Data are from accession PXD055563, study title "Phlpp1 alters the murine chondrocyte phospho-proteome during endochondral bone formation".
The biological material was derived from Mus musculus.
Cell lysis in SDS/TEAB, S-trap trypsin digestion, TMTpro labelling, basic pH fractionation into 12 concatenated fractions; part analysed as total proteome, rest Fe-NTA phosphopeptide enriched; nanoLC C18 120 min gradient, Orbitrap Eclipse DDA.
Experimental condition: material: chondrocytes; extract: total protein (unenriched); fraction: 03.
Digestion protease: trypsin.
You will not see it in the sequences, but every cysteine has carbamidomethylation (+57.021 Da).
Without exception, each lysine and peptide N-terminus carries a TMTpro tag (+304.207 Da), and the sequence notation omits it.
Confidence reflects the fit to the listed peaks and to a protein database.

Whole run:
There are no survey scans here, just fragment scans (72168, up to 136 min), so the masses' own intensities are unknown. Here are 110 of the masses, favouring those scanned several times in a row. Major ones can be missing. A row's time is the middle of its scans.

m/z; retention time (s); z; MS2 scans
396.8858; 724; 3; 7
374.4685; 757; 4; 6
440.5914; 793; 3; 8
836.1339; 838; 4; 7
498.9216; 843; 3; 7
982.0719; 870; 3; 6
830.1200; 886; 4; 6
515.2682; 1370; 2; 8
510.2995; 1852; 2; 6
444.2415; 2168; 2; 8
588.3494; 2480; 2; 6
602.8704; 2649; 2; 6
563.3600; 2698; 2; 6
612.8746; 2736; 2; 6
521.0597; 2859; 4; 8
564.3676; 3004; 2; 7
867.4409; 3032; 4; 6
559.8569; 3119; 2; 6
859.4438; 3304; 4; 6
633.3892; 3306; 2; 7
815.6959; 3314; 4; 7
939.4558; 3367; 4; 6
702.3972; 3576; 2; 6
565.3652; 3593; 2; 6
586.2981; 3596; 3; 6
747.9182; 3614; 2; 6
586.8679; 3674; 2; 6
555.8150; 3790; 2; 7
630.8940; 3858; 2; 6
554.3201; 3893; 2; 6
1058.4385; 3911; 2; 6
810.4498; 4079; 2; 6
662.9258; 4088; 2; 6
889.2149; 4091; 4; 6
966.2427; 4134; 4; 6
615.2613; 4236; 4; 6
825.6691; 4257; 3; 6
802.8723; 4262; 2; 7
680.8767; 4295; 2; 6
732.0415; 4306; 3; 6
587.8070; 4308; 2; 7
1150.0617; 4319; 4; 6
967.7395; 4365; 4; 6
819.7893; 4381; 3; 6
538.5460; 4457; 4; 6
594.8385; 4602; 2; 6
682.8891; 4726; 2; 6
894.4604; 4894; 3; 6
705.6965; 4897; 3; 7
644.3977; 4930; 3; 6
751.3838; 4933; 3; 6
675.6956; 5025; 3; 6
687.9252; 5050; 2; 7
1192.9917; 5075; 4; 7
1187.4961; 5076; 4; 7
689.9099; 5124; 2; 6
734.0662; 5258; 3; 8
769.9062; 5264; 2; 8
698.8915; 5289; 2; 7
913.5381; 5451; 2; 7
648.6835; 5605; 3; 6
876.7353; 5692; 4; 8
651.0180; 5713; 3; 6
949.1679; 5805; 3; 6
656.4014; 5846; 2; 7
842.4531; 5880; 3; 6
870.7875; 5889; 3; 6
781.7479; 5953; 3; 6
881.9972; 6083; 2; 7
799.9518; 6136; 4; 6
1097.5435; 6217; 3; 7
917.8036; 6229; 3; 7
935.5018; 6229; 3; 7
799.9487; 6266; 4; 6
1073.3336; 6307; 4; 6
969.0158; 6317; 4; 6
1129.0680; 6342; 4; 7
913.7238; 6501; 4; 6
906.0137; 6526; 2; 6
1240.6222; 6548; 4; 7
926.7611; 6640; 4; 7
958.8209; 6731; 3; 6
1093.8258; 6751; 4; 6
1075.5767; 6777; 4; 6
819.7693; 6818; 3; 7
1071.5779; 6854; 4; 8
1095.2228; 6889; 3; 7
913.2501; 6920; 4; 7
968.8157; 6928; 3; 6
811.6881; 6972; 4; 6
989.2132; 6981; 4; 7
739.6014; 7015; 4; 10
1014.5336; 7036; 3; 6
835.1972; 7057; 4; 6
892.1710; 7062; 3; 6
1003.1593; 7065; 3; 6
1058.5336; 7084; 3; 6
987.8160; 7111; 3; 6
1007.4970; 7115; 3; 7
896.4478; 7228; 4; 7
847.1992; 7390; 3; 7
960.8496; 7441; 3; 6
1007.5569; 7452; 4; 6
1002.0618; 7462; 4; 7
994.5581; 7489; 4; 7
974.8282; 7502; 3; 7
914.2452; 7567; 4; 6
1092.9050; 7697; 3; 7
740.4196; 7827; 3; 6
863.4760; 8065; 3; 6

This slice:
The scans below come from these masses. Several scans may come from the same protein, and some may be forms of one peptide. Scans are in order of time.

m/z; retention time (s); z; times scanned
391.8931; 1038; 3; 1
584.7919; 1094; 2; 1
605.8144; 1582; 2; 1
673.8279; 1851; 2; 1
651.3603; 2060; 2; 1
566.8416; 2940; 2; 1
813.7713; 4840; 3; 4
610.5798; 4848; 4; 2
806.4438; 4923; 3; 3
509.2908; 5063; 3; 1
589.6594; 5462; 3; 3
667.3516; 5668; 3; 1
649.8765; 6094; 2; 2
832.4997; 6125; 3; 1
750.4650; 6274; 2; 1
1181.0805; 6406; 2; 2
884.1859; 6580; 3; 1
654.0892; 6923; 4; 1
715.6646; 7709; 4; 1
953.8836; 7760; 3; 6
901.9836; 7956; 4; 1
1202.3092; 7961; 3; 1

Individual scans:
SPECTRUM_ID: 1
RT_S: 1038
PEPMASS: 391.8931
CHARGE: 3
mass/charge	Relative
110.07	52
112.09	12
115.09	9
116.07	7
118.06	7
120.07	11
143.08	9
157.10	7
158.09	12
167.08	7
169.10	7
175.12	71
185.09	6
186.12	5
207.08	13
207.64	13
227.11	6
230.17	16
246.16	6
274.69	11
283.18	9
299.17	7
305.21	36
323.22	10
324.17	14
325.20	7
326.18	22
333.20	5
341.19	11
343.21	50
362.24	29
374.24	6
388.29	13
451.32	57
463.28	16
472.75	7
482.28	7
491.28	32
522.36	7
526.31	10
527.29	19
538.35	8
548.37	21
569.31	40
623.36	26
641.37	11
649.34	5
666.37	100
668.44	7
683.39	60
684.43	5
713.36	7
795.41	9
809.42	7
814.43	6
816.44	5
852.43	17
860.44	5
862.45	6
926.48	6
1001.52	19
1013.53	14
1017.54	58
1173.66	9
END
Best hit: GEPSRPAR
Estimated probability: 0.99
From: Biorientation of chromosomes in cell division protein 1-like 1 (Bod1l, E9Q6J5)
Ion assignments:
* 175.12 = y1
* 246.16 = y2
* 343.21 = y3
* 683.39 = y6
* 362.24 = b1
* 491.28 = b2
* 158.09 = y1-NH3
* 325.20 = y3-H2O
* 326.18 = y3-NH3
* 482.28 = y4-NH3
* 569.31 = y5-NH3
* 666.37 = y6-NH3
* 333.20 = y6-H2O^2+
* 795.41 = y7-NH3
* 814.43 = b5-NH3
* 463.28 = a2
* 1173.66 = precursor
* 157.10 = int PS-CO
* 167.08 = int PS-H2O
* 169.10 = int PA
* 185.09 = int PS
* 341.19 = int PSR
* 112.09 = immonium R-NH3
* 305.21 = intact tag

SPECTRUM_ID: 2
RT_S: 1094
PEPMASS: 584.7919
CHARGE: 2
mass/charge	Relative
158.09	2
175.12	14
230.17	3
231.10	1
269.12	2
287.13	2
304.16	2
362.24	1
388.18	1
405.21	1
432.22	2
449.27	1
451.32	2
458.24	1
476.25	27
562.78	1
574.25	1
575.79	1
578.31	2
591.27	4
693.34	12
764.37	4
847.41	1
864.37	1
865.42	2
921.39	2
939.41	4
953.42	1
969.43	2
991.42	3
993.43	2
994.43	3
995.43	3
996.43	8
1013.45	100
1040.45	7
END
Best hit: GSEDATER
Estimated probability: 0.99
From: Biorientation of chromosomes in cell division protein 1-like 1 (Bod1l, E9Q6J5)
Ion assignments:
* 175.12 = y1
* 304.16 = y2
* 405.21 = y3
* 476.25 = y4
* 591.27 = y5
* 362.24 = b1
* 449.27 = b2
* 578.31 = b3
* 693.34 = b4
* 764.37 = b5
* 865.42 = b6
* 158.09 = y1-NH3
* 287.13 = y2-NH3
* 388.18 = y3-NH3
* 458.24 = y4-H2O
* 574.25 = y5-NH3
* 847.41 = b6-H2O
* 575.79 = precursor-H2O^2+

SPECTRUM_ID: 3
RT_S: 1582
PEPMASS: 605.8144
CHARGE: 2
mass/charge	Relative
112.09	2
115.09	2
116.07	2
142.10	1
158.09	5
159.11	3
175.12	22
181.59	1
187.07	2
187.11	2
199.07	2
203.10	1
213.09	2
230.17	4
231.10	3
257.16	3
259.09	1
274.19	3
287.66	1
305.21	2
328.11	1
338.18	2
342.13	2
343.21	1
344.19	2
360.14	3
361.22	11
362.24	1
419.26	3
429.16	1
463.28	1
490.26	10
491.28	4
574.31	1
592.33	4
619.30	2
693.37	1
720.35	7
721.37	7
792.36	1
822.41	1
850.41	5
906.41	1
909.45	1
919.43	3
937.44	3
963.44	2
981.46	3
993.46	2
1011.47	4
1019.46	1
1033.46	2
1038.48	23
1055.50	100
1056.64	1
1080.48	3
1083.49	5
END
Best hit: GETEESVR
Estimated probability: 0.99
From: Biorientation of chromosomes in cell division protein 1-like 1 (Bod1l, E9Q6J5)
Ion assignments:
* 175.12 = y1
* 274.19 = y2
* 361.22 = y3
* 490.26 = y4
* 619.30 = y5
* 720.35 = y6
* 362.24 = b1
* 491.28 = b2
* 592.33 = b3
* 721.37 = b4
* 850.41 = b5
* 937.44 = b6
* 158.09 = y1-NH3
* 257.16 = y2-NH3
* 343.21 = y3-H2O
* 344.19 = y3-NH3
* 574.31 = b3-H2O
* 919.43 = b6-H2O
* 463.28 = a2
* 693.37 = a4
* 822.41 = a5
* 909.45 = a6
* 342.13 = int ETE-H2O
* 360.14 = int ETE
* 112.09 = immonium R-NH3
* 305.21 = intact tag

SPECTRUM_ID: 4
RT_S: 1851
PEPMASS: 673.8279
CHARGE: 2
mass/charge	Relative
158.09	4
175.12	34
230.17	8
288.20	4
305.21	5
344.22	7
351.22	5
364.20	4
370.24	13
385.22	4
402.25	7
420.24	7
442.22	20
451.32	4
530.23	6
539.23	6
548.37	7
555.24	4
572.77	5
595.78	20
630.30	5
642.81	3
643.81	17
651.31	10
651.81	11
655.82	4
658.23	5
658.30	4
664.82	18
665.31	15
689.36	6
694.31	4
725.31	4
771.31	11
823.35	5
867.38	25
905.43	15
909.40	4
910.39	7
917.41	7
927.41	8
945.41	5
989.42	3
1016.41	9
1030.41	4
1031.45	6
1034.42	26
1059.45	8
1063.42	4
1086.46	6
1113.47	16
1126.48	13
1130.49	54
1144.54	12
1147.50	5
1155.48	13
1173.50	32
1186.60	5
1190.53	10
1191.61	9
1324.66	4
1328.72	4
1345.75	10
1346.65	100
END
Best hit: DSETGENIR with a sodium ion in place of a proton (+21.982 Da) (unlocalised)
Estimated probability: 0.90
From: Stress-70 protein, mitochondrial (Hspa9, P38647)
Ion assignments:
* 175.12 = y1
* 288.20 = y2
* 402.25 = y3
* 689.36 = y6
* 905.43 = y8
* 442.22 = b1
* 658.30 = b3
* 945.41 = b6
* 1059.45 = b7
* 158.09 = y1-NH3
* 385.22 = y3-NH3
* 630.30 = a3
* 917.41 = a6
* 1031.45 = a7
* 664.82 = precursor-H2O^2+
* 665.31 = precursor-NH3^2+
* 1346.65 = precursor
* 305.21 = intact tag

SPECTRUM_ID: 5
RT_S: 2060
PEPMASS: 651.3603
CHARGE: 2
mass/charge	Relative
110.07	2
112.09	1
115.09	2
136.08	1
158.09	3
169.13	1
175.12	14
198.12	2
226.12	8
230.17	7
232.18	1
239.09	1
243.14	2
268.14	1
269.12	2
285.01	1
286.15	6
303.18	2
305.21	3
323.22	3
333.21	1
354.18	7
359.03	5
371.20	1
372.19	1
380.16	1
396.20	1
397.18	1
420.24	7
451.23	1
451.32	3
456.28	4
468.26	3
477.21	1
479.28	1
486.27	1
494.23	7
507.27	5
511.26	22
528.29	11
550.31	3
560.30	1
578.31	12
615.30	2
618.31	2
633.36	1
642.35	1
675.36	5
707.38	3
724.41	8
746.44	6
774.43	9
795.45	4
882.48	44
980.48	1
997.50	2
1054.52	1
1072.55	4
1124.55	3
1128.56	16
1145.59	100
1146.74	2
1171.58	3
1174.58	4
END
Best hit: DSAPVPQQR
Estimated probability: 0.99
From: Biorientation of chromosomes in cell division protein 1-like 1 (Bod1l, E9Q6J5)
Ion assignments:
* 175.12 = y1
* 303.18 = y2
* 528.29 = y4
* 724.41 = y6
* 795.45 = y7
* 882.48 = y8
* 420.24 = b1
* 507.27 = b2
* 578.31 = b3
* 675.36 = b4
* 774.43 = b5
* 158.09 = y1-NH3
* 286.15 = y2-NH3
* 511.26 = y4-NH3
* 707.38 = y6-NH3
* 560.30 = b3-H2O
* 479.28 = a2
* 550.31 = a3
* 746.44 = a5
* 642.35 = precursor-H2O^2+
* 198.12 = int PQ-CO
* 226.12 = int PQ
* 354.18 = int PQQ
* 112.09 = immonium R-NH3
* 305.21 = intact tag

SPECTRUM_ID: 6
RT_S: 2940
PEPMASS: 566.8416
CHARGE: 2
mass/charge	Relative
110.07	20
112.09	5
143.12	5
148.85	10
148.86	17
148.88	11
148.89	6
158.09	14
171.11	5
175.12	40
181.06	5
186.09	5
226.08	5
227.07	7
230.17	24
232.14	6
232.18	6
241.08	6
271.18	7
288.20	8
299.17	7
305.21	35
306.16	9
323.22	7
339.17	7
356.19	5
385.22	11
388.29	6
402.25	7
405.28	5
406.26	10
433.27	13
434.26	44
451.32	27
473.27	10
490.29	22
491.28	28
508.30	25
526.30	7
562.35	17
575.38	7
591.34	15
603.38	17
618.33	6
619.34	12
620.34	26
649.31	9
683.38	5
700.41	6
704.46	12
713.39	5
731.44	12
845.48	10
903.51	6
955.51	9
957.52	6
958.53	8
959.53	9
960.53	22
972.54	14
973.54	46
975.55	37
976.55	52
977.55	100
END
Best hit: QGLQNLR
Estimated probability: 0.99
From: Syntaxin-4 (Stx4, P70452)
Ion assignments:
* 175.12 = y1
* 288.20 = y2
* 402.25 = y3
* 700.41 = y6
* 433.27 = b1
* 490.29 = b2
* 603.38 = b3
* 731.44 = b4
* 845.48 = b5
* 158.09 = y1-NH3
* 271.18 = y2-NH3
* 385.22 = y3-NH3
* 683.38 = y6-NH3
* 473.27 = b2-NH3
* 405.28 = a1
* 575.38 = a3
* 299.17 = int GLQ
* 356.19 = int LQN
* 112.09 = immonium R-NH3
* 305.21 = intact tag

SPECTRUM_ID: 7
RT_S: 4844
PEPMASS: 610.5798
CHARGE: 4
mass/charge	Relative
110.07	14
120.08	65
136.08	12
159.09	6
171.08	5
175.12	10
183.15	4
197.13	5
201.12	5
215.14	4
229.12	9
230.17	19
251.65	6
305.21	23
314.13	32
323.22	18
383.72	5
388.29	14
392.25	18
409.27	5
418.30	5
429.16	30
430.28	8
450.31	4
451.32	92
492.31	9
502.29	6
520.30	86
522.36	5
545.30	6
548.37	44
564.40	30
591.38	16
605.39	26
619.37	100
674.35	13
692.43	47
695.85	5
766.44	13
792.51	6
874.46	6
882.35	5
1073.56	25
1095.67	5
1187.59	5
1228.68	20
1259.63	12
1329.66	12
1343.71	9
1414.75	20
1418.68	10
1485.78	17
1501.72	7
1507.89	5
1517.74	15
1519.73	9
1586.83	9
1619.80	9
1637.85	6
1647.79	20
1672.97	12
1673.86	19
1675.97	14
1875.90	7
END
Best hit: SQVFSTAADGQTQVEIK, carrying a sodium ion in place of a proton (+21.982 Da) at an undetermined site
Estimated probability: 0.90
From: Stress-70 protein, mitochondrial (Hspa9, P38647)
Ion assignments:
* 451.32 = y1
* 564.40 = y2
* 792.51 = y4
* 1343.71 = y9
* 1414.75 = y10
* 1485.78 = y11
* 1586.83 = y12
* 1673.86 = y13
* 392.25 = b1
* 520.30 = b2
* 619.37 = b3
* 766.44 = b4
* 1418.68 = b11
* 1519.73 = b12
* 1647.79 = b13
* 1875.90 = b15
* 502.29 = b2-H2O
* 1501.72 = b12-H2O
* 492.31 = a2
* 591.38 = a3
* 1619.80 = a13
* 201.12 = int VE-CO
* 229.12 = int VE
* 120.08 = immonium F
* 305.21 = intact tag

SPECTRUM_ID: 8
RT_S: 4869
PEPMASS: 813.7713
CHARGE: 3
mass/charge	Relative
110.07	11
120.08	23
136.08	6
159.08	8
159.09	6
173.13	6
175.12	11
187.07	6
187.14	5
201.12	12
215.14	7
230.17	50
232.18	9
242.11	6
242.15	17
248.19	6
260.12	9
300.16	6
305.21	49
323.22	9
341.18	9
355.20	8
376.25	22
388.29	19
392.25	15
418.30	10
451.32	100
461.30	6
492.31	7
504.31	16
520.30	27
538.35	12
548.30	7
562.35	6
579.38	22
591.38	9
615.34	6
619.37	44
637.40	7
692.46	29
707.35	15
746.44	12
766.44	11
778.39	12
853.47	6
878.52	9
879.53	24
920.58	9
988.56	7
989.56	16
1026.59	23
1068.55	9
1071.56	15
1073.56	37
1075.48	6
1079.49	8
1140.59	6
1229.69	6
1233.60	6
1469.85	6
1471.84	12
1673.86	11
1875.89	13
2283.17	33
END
The same neutral mass as scan 7, in a different charge state and at about the same time. The peaks in common include scan 7's b1, b2, b3, b4, b15, y1 and y13.
Best hit: SQVFSTAADGQTQVEIK plus a sodium ion in place of a proton (+21.982 Da), site not determined
Estimated probability: 0.90
From: Stress-70 protein, mitochondrial (Hspa9, P38647)
Ion assignments:
* 451.32 = y1
* 1673.86 = y13
* 392.25 = b1
* 520.30 = b2
* 619.37 = b3
* 766.44 = b4
* 853.47 = b5
* 1233.60 = b9
* 1875.89 = b15
* 492.31 = a2
* 591.38 = a3
* 242.11 = int STA-H2O
* 260.12 = int STA
* 120.08 = immonium F
* 305.21 = intact tag

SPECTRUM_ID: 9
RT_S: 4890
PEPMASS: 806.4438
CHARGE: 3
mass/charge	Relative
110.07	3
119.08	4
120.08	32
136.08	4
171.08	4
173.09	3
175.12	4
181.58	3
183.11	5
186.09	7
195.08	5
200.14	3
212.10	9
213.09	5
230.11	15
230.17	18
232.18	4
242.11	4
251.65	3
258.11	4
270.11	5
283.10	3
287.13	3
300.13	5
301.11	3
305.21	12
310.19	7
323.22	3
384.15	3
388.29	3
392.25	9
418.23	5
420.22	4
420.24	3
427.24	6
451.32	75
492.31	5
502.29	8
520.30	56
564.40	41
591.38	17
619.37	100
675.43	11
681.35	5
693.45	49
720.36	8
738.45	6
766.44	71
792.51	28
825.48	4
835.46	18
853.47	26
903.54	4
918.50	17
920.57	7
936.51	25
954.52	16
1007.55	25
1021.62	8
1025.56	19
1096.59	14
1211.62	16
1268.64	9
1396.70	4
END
Against scan 7, the neutral mass is about 21.98 Da lighter. Shared peaks include scan 7's b1, b2, b3, b4, y1, y2 and y4. Shifted by that mass: scan 7's b11 to 1396.70.
Best hit: SQVFSTAADGQTQVEIK
Estimated probability: 0.99
From: Stress-70 protein, mitochondrial (Hspa9, P38647)
Ion assignments:
* 451.32 = y1
* 564.40 = y2
* 693.45 = y3
* 792.51 = y4
* 920.57 = y5
* 1021.62 = y6
* 392.25 = b1
* 520.30 = b2
* 619.37 = b3
* 766.44 = b4
* 853.47 = b5
* 954.52 = b6
* 1025.56 = b7
* 1096.59 = b8
* 1211.62 = b9
* 1268.64 = b10
* 1396.70 = b11
* 675.43 = y3-H2O
* 903.54 = y5-NH3
* 502.29 = b2-H2O
* 835.46 = b5-H2O
* 936.51 = b6-H2O
* 1007.55 = b7-H2O
* 492.31 = a2
* 591.38 = a3
* 738.45 = a4
* 825.48 = a5
* 173.09 = int TA
* 186.09 = int GQ
* 212.10 = int QT-H2O
* 230.11 = int QT
* 258.11 = int AAD
* 287.13 = int GQT
* 301.11 = int DGQ
* 120.08 = immonium F
* 305.21 = intact tag

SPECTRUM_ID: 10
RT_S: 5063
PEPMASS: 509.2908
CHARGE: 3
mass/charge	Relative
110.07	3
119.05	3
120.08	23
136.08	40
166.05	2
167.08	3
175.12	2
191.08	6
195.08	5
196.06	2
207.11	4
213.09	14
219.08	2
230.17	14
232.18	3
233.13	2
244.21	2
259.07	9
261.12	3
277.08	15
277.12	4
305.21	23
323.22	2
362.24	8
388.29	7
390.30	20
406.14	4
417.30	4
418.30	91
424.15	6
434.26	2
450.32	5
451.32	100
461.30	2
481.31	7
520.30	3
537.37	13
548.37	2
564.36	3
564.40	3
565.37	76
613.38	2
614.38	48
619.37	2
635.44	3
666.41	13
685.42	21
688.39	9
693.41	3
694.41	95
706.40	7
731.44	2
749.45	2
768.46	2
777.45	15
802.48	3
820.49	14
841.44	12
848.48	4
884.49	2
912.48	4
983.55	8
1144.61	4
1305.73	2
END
Best hit: LFEM[Oxidation]AYK
Estimated probability: 0.99
From: Stress-70 protein, mitochondrial (Hspa9, P38647)
Ion assignments:
* 451.32 = y1
* 614.38 = y2
* 685.42 = y3
* 418.30 = b1
* 565.37 = b2
* 694.41 = b3
* 841.44 = b4
* 912.48 = b5
* 768.46 = y4-CH4SO
* 777.45 = b4-CH4SO
* 848.48 = b5-CH4SO
* 390.30 = a1
* 537.37 = a2
* 666.41 = a3
* 884.49 = a5
* 191.08 = int M[Oxidation]A-CO
* 219.08 = int M[Oxidation]A
* 259.07 = int EM[Oxidation]-H2O
* 277.08 = int EM[Oxidation]
* 277.12 = int FE
* 406.14 = int FEM[Oxidation]-H2O
* 424.15 = int FEM[Oxidation]
* 120.08 = immonium F
* 136.08 = immonium Y
* 305.21 = intact tag

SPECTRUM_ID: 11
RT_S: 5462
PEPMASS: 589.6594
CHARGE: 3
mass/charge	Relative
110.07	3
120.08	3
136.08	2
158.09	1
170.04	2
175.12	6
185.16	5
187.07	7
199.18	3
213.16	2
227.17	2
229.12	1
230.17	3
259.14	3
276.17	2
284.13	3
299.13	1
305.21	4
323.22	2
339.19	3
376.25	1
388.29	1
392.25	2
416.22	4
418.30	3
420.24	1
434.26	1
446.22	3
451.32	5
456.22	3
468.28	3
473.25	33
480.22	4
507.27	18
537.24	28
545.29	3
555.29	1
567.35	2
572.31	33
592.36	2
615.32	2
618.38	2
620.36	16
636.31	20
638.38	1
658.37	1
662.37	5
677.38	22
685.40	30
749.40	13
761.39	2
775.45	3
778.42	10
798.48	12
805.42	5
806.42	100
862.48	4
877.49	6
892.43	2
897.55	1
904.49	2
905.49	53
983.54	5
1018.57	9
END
Best hit: SDIGEVILVGGM[Oxidation]TR
Estimated probability: 0.99
From: Stress-70 protein, mitochondrial (Hspa9, P38647)
Ion assignments:
* 175.12 = y1
* 276.17 = y2
* 480.22 = y4
* 537.24 = y5
* 636.31 = y6
* 749.40 = y7
* 862.48 = y8
* 392.25 = b1
* 507.27 = b2
* 620.36 = b3
* 677.38 = b4
* 806.42 = b5
* 905.49 = b6
* 1018.57 = b7
* 158.09 = y1-NH3
* 259.14 = y2-NH3
* 416.22 = y4-CH4SO
* 473.25 = y5-CH4SO
* 572.31 = y6-CH4SO
* 685.40 = y7-CH4SO
* 798.48 = y8-CH4SO
* 897.55 = y9-CH4SO
* 592.36 = a3
* 778.42 = a5
* 877.49 = a6
* 185.16 = int VI-CO
* 187.07 = int GE
* 199.18 = int IL-CO
* 213.16 = int VI
* 227.17 = int IL
* 229.12 = int DI
* 305.21 = intact tag

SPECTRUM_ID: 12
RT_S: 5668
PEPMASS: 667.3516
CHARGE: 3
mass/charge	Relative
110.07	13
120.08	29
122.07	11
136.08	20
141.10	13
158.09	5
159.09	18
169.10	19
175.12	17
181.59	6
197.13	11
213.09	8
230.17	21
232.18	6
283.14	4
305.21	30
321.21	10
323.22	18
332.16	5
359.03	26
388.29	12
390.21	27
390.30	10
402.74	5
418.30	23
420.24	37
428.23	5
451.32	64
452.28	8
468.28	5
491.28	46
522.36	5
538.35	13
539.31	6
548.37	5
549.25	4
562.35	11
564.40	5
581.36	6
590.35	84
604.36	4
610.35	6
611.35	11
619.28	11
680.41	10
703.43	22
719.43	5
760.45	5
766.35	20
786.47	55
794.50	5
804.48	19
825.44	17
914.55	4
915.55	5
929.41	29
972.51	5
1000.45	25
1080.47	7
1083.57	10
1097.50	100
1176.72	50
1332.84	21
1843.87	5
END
Best hit: N[Deamidated]AVITVPAYFNDSQR
Estimated probability: 0.99
From: Stress-70 protein, mitochondrial (Hspa9, P38647) (or a close relative)
Ion assignments:
* 175.12 = y1
* 390.21 = y3
* 619.28 = y5
* 766.35 = y6
* 929.41 = y7
* 1000.45 = y8
* 1097.50 = y9
* 549.25 = y9^2+
* 420.24 = b1
* 491.28 = b2
* 590.35 = b3
* 703.43 = b4
* 804.48 = b5
* 158.09 = y1-NH3
* 1080.47 = y9-NH3
* 786.47 = b5-H2O
* 562.35 = a3
* 141.10 = int PA-CO
* 169.10 = int PA
* 197.13 = int VP
* 332.16 = int PAY
* 120.08 = immonium F
* 136.08 = immonium Y
* 305.21 = intact tag

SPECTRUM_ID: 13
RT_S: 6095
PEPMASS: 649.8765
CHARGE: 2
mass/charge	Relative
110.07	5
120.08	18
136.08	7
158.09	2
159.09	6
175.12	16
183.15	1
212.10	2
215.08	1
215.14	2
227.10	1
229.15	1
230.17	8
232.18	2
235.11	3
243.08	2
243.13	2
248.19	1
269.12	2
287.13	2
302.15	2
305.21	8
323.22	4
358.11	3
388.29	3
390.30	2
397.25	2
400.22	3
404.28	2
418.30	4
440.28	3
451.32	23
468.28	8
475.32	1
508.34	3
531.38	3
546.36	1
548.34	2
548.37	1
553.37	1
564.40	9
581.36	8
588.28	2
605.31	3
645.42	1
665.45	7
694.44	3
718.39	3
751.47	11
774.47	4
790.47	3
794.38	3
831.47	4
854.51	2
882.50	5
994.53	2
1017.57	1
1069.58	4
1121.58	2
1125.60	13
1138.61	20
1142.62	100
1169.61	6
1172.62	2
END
Best hit: YIIGMLER
Estimated probability: 0.99
From: DnaJ heat shock protein family (Hsp40) member C13 (Dnajc13, D4AFX7)
Ion assignments:
* 175.12 = y1
* 605.31 = y5
* 718.39 = y6
* 831.47 = y7
* 468.28 = b1
* 581.36 = b2
* 694.44 = b3
* 751.47 = b4
* 882.50 = b5
* 158.09 = y1-NH3
* 287.13 = y2-NH3
* 400.22 = y3-NH3
* 588.28 = y5-NH3
* 440.28 = a1
* 553.37 = a2
* 854.51 = a5
* 302.15 = int IGM
* 136.08 = immonium Y
* 305.21 = intact tag

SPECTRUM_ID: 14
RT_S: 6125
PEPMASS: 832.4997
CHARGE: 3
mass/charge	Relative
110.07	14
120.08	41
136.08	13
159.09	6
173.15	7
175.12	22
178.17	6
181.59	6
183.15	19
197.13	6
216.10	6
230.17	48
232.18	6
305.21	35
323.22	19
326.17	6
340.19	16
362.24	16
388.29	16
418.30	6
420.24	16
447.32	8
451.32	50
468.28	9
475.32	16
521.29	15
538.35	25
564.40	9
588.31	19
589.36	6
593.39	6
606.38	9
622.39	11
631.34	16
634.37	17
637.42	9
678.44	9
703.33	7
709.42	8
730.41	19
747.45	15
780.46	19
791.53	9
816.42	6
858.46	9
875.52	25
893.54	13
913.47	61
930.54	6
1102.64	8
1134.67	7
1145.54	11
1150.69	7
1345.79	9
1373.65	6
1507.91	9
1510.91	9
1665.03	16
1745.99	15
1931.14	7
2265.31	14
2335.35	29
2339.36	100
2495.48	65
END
Best hit: GLFSAITRPTPVNSLVSK
Estimated probability: 0.99
From: E3 UFM1-protein ligase 1 (Ufl1, Q8CCJ3)
Ion assignments:
* 451.32 = y1
* 538.35 = y2
* 637.42 = y3
* 1345.79 = y10
* 362.24 = b1
* 475.32 = b2
* 622.39 = b3
* 709.42 = b4
* 780.46 = b5
* 893.54 = b6
* 1150.69 = b8
* 1745.99 = b14
* 447.32 = a2
* 2495.48 = precursor
* 120.08 = immonium F
* 305.21 = intact tag

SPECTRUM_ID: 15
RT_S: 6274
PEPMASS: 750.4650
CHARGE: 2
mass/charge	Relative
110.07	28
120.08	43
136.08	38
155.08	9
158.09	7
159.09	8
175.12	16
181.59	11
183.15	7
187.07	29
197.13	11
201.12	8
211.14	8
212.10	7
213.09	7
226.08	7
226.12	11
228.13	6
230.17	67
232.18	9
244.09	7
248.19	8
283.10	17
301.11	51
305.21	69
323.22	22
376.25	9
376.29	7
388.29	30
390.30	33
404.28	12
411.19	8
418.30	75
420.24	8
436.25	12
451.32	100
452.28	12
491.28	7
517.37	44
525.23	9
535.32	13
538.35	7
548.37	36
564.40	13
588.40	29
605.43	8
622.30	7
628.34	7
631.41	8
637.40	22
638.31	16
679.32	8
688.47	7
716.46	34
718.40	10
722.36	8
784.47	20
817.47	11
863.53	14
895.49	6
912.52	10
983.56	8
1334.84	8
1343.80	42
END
Best hit: LVAQFWK
Estimated probability: 0.99
From: DNA-directed RNA polymerase I subunit RPA1 (Polr1a, O35134)
Ion assignments:
* 451.32 = y1
* 637.40 = y2
* 784.47 = y3
* 912.52 = y4
* 983.56 = y5
* 418.30 = b1
* 517.37 = b2
* 588.40 = b3
* 716.46 = b4
* 863.53 = b5
* 895.49 = y4-NH3
* 390.30 = a1
* 688.47 = a4
* 120.08 = immonium F
* 159.09 = immonium W
* 305.21 = intact tag

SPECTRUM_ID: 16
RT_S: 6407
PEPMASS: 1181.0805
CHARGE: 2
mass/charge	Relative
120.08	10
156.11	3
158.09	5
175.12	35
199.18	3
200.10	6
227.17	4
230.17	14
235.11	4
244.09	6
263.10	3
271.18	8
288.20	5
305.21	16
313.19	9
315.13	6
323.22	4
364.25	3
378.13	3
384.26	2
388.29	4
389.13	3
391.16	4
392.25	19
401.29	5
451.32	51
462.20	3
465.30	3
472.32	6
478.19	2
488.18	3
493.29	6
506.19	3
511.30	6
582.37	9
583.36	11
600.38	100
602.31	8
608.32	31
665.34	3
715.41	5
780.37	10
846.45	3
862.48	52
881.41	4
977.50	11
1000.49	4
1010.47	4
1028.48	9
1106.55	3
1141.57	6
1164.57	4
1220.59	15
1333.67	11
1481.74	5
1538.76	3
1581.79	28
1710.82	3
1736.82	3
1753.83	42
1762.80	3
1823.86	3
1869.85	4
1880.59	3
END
Best hit: STN[Deamidated]GDTFLGGEDFDQALLR
Estimated probability: 0.99
From: Stress-70 protein, mitochondrial (Hspa9, P38647)
Ion assignments:
* 175.12 = y1
* 288.20 = y2
* 401.29 = y3
* 472.32 = y4
* 600.38 = y5
* 715.41 = y6
* 862.48 = y7
* 977.50 = y8
* 1106.55 = y9
* 1220.59 = y11
* 1333.67 = y12
* 1581.79 = y14
* 1753.83 = y16
* 392.25 = b1
* 493.29 = b2
* 608.32 = b3
* 665.34 = b4
* 780.37 = b5
* 881.41 = b6
* 1028.48 = b7
* 1141.57 = b8
* 158.09 = y1-NH3
* 271.18 = y2-NH3
* 384.26 = y3-NH3
* 583.36 = y5-NH3
* 1736.82 = y16-NH3
* 1010.47 = b7-H2O
* 364.25 = a1
* 465.30 = a2
* 1000.49 = a7
* 199.18 = int LL-CO
* 200.10 = int QA
* 227.17 = int LL
* 235.11 = int DF-CO
* 244.09 = int DQ
* 263.10 = int DF
* 313.19 = int QAL
* 315.13 = int DQA
* 378.13 = int DFD
* 389.13 = int TN[Deamidated]GD
* 391.16 = int FDQ
* 462.20 = int FDQA
* 506.19 = int DFDQ
* 120.08 = immonium F
* 305.21 = intact tag

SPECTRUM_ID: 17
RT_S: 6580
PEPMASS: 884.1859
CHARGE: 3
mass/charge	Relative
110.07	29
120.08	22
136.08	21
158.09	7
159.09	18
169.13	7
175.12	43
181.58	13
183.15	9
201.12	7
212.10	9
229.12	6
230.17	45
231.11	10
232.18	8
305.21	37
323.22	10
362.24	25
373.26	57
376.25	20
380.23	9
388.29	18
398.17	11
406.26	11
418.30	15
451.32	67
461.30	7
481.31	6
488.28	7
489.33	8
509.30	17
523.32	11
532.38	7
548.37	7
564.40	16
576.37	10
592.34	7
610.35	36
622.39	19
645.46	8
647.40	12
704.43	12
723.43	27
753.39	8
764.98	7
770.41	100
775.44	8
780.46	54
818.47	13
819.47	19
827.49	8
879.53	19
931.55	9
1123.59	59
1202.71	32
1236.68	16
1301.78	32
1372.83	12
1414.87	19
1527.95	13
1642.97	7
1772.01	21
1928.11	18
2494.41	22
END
Best hit: GFTLGVEDILVKPNADVVR
Estimated probability: 0.99
From: DNA-directed RNA polymerase I subunit RPA1 (Polr1a, O35134)
Ion assignments:
* 175.12 = y1
* 373.26 = y3
* 488.28 = y4
* 770.41 = y7
* 1202.71 = y8
* 1301.78 = y9
* 1414.87 = y10
* 1527.95 = y11
* 1642.97 = y12
* 1772.01 = y13
* 1928.11 = y15
* 362.24 = b1
* 509.30 = b2
* 610.35 = b3
* 723.43 = b4
* 780.46 = b5
* 879.53 = b6
* 1123.59 = b8
* 1236.68 = b9
* 158.09 = y1-NH3
* 753.39 = y7-NH3
* 592.34 = b3-H2O
* 481.31 = a2
* 201.12 = int VE-CO
* 212.10 = int PN
* 229.12 = int VE
* 398.17 = int PNAD
* 532.38 = int VK
* 645.46 = int LVK
* 120.08 = immonium F
* 305.21 = intact tag

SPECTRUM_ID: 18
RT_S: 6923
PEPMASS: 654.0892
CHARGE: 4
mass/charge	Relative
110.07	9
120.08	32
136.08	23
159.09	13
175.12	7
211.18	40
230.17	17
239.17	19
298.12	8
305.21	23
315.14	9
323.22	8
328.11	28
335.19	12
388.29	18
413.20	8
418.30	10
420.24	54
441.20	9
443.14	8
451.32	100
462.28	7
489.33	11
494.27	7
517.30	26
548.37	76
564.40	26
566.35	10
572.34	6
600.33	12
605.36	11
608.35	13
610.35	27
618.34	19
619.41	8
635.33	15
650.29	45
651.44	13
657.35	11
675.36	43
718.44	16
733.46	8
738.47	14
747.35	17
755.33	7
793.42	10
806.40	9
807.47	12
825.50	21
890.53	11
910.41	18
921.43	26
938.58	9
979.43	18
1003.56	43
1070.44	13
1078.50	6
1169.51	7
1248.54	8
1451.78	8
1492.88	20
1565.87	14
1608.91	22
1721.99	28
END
Best hit: DPTGMDPDDIWQLSSSLK
Estimated probability: 0.99
From: Signal peptidase complex subunit 2 (Spcs2, Q9CYN2)
Ion assignments:
* 451.32 = y1
* 564.40 = y2
* 651.44 = y3
* 738.47 = y4
* 825.50 = y5
* 938.58 = y6
* 420.24 = b1
* 517.30 = b2
* 618.34 = b3
* 675.36 = b4
* 806.40 = b5
* 921.43 = b6
* 1248.54 = b9
* 600.33 = b3-H2O
* 657.35 = b4-H2O
* 328.11 = int DPD
* 441.20 = int PDDI
* 443.14 = int DPDD
* 755.33 = int PDDIWQ
* 159.09 = immonium W
* 305.21 = intact tag

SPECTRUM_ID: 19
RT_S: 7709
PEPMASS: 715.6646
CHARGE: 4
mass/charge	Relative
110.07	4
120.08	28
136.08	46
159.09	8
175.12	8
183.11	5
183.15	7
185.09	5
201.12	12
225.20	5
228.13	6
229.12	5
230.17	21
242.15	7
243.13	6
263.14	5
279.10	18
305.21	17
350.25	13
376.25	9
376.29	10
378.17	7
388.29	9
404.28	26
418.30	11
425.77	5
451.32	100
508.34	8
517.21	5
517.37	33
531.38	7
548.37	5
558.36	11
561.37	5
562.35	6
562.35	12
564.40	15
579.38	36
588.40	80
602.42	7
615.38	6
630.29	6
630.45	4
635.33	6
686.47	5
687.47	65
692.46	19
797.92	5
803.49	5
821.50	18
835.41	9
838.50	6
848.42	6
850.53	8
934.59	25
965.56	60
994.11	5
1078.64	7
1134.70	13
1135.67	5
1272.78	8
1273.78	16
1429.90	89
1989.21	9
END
Best hit: VIAVYDLGGGTFDISILEIQK
Estimated probability: 0.99
From: Stress-70 protein, mitochondrial (Hspa9, P38647)
Ion assignments:
* 451.32 = y1
* 579.38 = y2
* 692.46 = y3
* 821.50 = y4
* 934.59 = y5
* 1134.70 = y7
* 404.28 = b1
* 517.37 = b2
* 588.40 = b3
* 687.47 = b4
* 850.53 = b5
* 965.56 = b6
* 1078.64 = b7
* 1135.67 = b8
* 561.37 = y2-H2O
* 562.35 = y2-NH3
* 803.49 = y4-H2O
* 376.29 = a1
* 183.11 = int IS-H2O
* 201.12 = int IS
* 228.13 = int LGG
* 229.12 = int DL
* 242.15 = int IQ
* 243.13 = int LE
* 263.14 = int VY
* 279.10 = int YD
* 378.17 = int VYD
* 120.08 = immonium F
* 136.08 = immonium Y
* 305.21 = intact tag

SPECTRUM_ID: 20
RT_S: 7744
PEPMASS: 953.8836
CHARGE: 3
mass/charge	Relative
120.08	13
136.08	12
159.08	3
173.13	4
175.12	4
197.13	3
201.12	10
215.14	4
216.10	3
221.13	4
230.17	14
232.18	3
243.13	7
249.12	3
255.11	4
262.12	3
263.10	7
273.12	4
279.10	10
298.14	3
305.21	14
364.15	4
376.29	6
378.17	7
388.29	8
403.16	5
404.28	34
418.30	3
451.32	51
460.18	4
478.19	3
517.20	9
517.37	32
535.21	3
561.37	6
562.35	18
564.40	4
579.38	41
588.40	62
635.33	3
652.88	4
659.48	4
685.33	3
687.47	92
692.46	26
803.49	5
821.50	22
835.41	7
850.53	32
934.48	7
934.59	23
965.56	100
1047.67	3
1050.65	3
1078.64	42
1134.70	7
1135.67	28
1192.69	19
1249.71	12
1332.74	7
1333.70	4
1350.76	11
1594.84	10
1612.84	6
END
The same neutral mass as scan 19, at another charge. Recurring here: that scan's b7, b8, y1, y2, y3, y4, y5 and y7.
Best hit: VIAVYDLGGGTFDISILEIQK
Estimated probability: 0.99
From: Stress-70 protein, mitochondrial (Hspa9, P38647)
Ion assignments:
* 451.32 = y1
* 579.38 = y2
* 692.46 = y3
* 821.50 = y4
* 934.59 = y5
* 1047.67 = y6
* 1134.70 = y7
* 404.28 = b1
* 517.37 = b2
* 588.40 = b3
* 687.47 = b4
* 850.53 = b5
* 965.56 = b6
* 1078.64 = b7
* 1135.67 = b8
* 1192.69 = b9
* 1249.71 = b10
* 1350.76 = b11
* 1612.84 = b13
* 561.37 = y2-H2O
* 562.35 = y2-NH3
* 803.49 = y4-H2O
* 1332.74 = b11-H2O
* 1594.84 = b13-H2O
* 376.29 = a1
* 659.48 = a4
* 1050.65 = a7
* 159.08 = int GT
* 173.13 = int IS-CO
* 201.12 = int IS
* 215.14 = int LE-CO
* 216.10 = int GGT
* 221.13 = int TF-CO
* 243.13 = int LE
* 249.12 = int TF
* 263.10 = int FD
* 273.12 = int GGGT
* 279.10 = int YD
* 364.15 = int TFD
* 378.17 = int VYD
* 120.08 = immonium F
* 136.08 = immonium Y
* 305.21 = intact tag

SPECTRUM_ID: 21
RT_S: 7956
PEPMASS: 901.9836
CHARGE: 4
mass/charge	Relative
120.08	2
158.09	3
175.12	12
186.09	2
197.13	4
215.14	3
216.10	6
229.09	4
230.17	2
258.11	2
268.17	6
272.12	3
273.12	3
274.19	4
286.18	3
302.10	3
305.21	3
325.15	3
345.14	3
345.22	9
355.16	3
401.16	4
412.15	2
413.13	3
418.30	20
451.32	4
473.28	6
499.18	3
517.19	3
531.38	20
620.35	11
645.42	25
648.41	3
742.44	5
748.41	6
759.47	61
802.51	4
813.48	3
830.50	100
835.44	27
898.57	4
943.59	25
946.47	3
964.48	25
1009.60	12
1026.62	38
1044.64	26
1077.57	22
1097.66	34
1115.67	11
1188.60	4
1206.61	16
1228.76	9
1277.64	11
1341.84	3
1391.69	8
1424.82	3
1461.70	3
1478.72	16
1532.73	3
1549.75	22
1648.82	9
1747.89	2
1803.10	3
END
Best hit: LINNAITALLSQEGDVVASNAELESQFQAVR
Estimated probability: 0.99
From: DnaJ heat shock protein family (Hsp40) member C13 (Dnajc13, D4AFX7)
Ion assignments:
* 175.12 = y1
* 274.19 = y2
* 345.22 = y3
* 473.28 = y4
* 620.35 = y5
* 748.41 = y6
* 835.44 = y7
* 964.48 = y8
* 1077.57 = y9
* 1206.61 = y10
* 1277.64 = y11
* 1391.69 = y12
* 1478.72 = y13
* 1549.75 = y14
* 1648.82 = y15
* 1747.89 = y16
* 418.30 = b1
* 531.38 = b2
* 645.42 = b3
* 759.47 = b4
* 830.50 = b5
* 943.59 = b6
* 1044.64 = b7
* 1115.67 = b8
* 1228.76 = b9
* 1341.84 = b10
* 158.09 = y1-NH3
* 946.47 = y8-H2O
* 1188.60 = y10-H2O
* 1461.70 = y13-NH3
* 1532.73 = y14-NH3
* 742.44 = b4-NH3
* 813.48 = b5-NH3
* 1026.62 = b7-H2O
* 1097.66 = b8-H2O
* 802.51 = a5
* 186.09 = int NA
* 197.13 = int IT-H2O
* 215.14 = int IT
* 216.10 = int SQ
* 229.09 = int NN
* 258.11 = int QE
* 268.17 = int AIT-H2O
* 272.12 = int GDV
* 273.12 = int ASN
* 286.18 = int AIT
* 302.10 = int EGD
* 345.14 = int SQE
* 401.16 = int EGDV
* 120.08 = immonium F
* 305.21 = intact tag

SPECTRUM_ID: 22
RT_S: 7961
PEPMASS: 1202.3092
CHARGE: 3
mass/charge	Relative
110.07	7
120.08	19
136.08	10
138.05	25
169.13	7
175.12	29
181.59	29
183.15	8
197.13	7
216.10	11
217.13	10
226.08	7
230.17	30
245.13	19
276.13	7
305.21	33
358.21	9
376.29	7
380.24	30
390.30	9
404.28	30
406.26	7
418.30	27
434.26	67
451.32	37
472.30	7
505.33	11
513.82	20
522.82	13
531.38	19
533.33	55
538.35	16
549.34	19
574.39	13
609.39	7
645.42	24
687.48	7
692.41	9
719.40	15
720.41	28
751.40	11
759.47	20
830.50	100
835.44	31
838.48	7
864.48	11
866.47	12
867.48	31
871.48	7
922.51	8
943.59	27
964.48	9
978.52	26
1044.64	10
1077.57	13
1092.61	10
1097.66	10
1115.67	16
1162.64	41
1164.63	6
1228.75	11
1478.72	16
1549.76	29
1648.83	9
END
The same neutral mass as scan 21, at another charge and at about the same time. Shared peaks include scan 21's b9, y1, y7, y8, y9, y13, y14 and y15.
Best hit: LINNAITALLSQEGDVVASNAELESQFQAVR
Estimated probability: 0.99
From: DnaJ heat shock protein family (Hsp40) member C13 (Dnajc13, D4AFX7)
Ion assignments:
* 175.12 = y1
* 835.44 = y7
* 964.48 = y8
* 1077.57 = y9
* 1478.72 = y13
* 1549.76 = y14
* 1648.83 = y15
* 418.30 = b1
* 531.38 = b2
* 645.42 = b3
* 759.47 = b4
* 830.50 = b5
* 943.59 = b6
* 1044.64 = b7
* 1115.67 = b8
* 1228.75 = b9
* 1097.66 = b8-H2O
* 390.30 = a1
* 120.08 = immonium F
* 305.21 = intact tag

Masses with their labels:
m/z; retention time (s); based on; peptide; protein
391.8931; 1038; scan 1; GEPSRPAR; Bod1l
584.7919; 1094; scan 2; GSEDATER; Bod1l
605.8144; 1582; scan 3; GETEESVR; Bod1l
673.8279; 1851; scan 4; DSETGENIR + a sodium ion in place of a proton (+21.982 Da) (site open); Hspa9
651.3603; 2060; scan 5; DSAPVPQQR; Bod1l
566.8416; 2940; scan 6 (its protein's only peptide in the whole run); QGLQNLR; Stx4 (rests on one peptide)
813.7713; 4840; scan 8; SQVFSTAADGQTQVEIK with a sodium ion in place of a proton (+21.982 Da) (unlocalised); Hspa9
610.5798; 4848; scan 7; SQVFSTAADGQTQVEIK plus a sodium ion in place of a proton (+21.982 Da), site not determined; Hspa9
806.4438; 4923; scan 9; SQVFSTAADGQTQVEIK; Hspa9
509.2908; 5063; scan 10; LFEM[Oxidation]AYK; Hspa9
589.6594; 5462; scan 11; SDIGEVILVGGM[Oxidation]TR; Hspa9
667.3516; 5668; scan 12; N[Deamidated]AVITVPAYFNDSQR; Hspa9 (or a close relative)
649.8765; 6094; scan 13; YIIGMLER; Dnajc13
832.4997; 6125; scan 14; GLFSAITRPTPVNSLVSK; Ufl1
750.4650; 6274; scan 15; LVAQFWK; Polr1a
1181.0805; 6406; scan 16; STN[Deamidated]GDTFLGGEDFDQALLR; Hspa9
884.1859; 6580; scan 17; GFTLGVEDILVKPNADVVR; Polr1a
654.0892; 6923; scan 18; DPTGMDPDDIWQLSSSLK; Spcs2
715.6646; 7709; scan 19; VIAVYDLGGGTFDISILEIQK; Hspa9
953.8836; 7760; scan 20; VIAVYDLGGGTFDISILEIQK; Hspa9
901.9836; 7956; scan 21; LINNAITALLSQEGDVVASNAELESQFQAVR; Dnajc13
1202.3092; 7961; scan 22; LINNAITALLSQEGDVVASNAELESQFQAVR; Dnajc13

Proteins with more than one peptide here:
- Scans 1, 2, 3 and 5: 4 peptides of Biorientation of chromosomes in cell division protein 1-like 1 (Bod1l, E9Q6J5). These scans cover residues 250-257, 622-629, 761-768 and 1469-1477 of its 3032 residues.
- Scans 4, 7, 8, 9, 10, 11, 12, 16, 19 and 20: 7 peptides of Stress-70 protein, mitochondrial (Hspa9, P38647). These scans cover residues 188-202, 239-259, 266-284, 378-391, 469-485, 626-634 and 647-653 of its 679 residues. 1 of the peptides could also come from a close relative.
- Scans 13, 21 and 22: 2 peptides of DnaJ heat shock protein family (Hsp40) member C13 (Dnajc13, D4AFX7). These scans cover residues 403-433 and 901-908 of its 2248 residues.
- Scans 15 and 17: 2 peptides of DNA-directed RNA polymerase I subunit RPA1 (Polr1a, O35134). These scans cover residues 191-197 and 801-819 of its 1717 residues.